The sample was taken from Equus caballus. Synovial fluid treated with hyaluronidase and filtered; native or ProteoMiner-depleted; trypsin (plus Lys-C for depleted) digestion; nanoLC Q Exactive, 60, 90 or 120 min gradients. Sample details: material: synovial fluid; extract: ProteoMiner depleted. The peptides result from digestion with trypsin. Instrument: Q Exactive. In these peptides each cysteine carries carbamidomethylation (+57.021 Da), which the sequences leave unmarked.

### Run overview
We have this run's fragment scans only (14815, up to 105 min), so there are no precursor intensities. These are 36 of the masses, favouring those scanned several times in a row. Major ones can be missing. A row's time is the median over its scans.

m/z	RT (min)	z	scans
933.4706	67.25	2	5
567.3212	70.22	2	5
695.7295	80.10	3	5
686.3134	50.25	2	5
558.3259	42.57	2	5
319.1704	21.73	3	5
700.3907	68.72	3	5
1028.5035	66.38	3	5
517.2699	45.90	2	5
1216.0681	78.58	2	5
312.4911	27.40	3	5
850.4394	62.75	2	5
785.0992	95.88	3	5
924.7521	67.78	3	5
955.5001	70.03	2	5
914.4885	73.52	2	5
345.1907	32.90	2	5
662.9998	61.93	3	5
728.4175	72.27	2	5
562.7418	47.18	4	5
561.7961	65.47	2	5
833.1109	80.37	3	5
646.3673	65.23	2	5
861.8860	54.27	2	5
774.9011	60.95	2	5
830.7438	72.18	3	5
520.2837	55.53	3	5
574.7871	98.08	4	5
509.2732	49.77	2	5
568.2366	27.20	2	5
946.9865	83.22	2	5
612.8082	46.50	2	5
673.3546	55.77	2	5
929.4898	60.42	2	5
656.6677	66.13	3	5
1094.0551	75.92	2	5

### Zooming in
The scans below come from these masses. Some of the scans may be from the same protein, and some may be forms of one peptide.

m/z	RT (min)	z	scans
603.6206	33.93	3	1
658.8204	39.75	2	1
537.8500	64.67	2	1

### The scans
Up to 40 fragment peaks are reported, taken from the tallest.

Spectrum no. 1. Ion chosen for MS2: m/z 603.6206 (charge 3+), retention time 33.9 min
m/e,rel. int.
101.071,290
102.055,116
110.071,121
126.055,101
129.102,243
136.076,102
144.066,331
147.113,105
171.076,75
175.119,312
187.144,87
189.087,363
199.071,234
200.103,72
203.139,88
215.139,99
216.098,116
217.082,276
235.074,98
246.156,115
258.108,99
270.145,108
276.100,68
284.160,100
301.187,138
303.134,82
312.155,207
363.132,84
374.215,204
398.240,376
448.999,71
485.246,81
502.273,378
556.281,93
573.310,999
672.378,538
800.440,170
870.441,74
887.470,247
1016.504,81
Peptide matches:
1. DTLTSM[Oxidation]QESQVAQQAR (99%)
Assigned peaks: imm Q at 101.071, imm E at 102.055, y1 at 175.119, int. TL-CO at 187.144, a2 at 189.087, b2-H2O at 199.071, int. AQ at 200.103, int. TL at 215.139, int. SQ at 216.098, b2 at 217.082, int. SM[Oxidation] at 235.074, y2 at 246.156, int. QE at 258.108, int. M[Oxidation]Q at 276.100, b3-H2O at 312.155, int. SM[Oxidation]Q at 363.132, y3 at 374.215, y4-NH3 at 485.246, y4 at 502.273, y5-NH3 at 556.281, y5 at 573.310, y6 at 672.378, y7 at 800.440, y8-NH3 at 870.441, y8 at 887.470, y9 at 1016.504

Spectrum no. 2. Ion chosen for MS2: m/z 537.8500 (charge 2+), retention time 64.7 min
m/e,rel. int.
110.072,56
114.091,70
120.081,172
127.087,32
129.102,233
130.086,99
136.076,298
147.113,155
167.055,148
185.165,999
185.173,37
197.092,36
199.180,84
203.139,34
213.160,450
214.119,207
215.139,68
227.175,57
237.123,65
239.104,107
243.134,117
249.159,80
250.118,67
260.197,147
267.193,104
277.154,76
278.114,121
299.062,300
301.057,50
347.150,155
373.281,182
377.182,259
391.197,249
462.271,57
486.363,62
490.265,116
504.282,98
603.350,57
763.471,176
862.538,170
Peptide matches:
1. VLVNYILLK (99%)
Assigned peaks: y1-H2O at 129.102, y1-NH3 at 130.086, imm Y at 136.076, y1 at 147.113, a2 at 185.165, int. IL-CO at 199.180, b2 at 213.160, int. VN at 214.119, int. IL at 227.175, int. YI-CO at 249.159, int. NY-CO at 250.118, y2 at 260.197, int. YI at 277.154, int. NY at 278.114, y3 at 373.281, int. VNY at 377.182, int. NYI at 391.197, y4 at 486.363, int. LVNY at 490.265, int. NYIL at 504.282, y6 at 763.471, y7 at 862.538

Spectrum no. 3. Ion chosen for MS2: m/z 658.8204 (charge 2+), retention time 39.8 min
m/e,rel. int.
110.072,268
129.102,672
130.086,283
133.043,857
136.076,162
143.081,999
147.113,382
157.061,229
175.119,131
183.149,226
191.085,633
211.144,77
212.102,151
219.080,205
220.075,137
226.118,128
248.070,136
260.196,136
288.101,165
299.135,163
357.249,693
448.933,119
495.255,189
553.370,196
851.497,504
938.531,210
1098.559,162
Peptide matches:
1. SMCSPNSPVPIK (99%)
Assigned peaks: y1-H2O at 129.102, y1-NH3 at 130.086, imm C(cam) at 133.043, y1 at 147.113, int. PI-CO at 183.149, a2 at 191.085, int. PI at 211.144, int. PN at 212.102, b2 at 219.080, int. CS-CO at 220.075, int. CS at 248.070, y2 at 260.196, int. SPN at 299.135, y3 at 357.249, int. PNSPV at 495.255, y5 at 553.370, y8 at 851.497, y9 at 938.531, y10 at 1098.559

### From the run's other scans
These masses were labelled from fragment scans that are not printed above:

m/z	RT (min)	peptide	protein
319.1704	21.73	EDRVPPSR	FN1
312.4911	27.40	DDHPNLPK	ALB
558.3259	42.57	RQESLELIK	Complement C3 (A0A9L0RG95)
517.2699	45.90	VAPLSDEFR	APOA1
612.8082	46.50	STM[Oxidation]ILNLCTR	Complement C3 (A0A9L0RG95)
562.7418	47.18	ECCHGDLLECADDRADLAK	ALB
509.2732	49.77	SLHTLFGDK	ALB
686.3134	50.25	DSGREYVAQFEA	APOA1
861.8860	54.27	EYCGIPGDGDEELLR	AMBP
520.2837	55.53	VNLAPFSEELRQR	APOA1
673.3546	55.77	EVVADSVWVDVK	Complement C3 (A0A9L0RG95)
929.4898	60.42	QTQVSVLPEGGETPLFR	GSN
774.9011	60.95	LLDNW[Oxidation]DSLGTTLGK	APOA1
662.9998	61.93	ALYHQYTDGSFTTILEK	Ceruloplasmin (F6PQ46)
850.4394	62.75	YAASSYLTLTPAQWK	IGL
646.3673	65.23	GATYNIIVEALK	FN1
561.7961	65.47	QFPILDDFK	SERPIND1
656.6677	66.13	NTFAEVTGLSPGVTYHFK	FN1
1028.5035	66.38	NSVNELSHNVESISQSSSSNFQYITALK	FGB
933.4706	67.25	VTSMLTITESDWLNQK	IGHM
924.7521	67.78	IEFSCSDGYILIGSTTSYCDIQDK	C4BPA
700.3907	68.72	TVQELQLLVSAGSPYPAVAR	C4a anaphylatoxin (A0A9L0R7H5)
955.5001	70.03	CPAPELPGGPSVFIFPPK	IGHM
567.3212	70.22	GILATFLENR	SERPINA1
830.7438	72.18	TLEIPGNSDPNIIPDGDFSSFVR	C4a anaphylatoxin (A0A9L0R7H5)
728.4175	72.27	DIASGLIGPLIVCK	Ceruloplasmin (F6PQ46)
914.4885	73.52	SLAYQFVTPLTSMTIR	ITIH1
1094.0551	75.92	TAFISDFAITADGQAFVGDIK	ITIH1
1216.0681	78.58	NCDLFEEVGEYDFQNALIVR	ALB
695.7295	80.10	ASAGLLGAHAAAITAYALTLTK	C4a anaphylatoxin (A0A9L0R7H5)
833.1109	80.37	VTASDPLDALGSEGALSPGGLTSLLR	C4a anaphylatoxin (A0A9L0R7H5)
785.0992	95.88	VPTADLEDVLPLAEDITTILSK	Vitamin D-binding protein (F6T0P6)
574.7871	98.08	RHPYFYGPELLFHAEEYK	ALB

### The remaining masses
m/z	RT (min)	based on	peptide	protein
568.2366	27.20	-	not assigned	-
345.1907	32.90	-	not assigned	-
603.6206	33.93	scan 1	DTLTSM[Oxidation]QESQVAQQAR	APOC3
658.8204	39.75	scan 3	SMCSPNSPVPIK	IGHM
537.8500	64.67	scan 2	VLVNYILLK	SERPINA3
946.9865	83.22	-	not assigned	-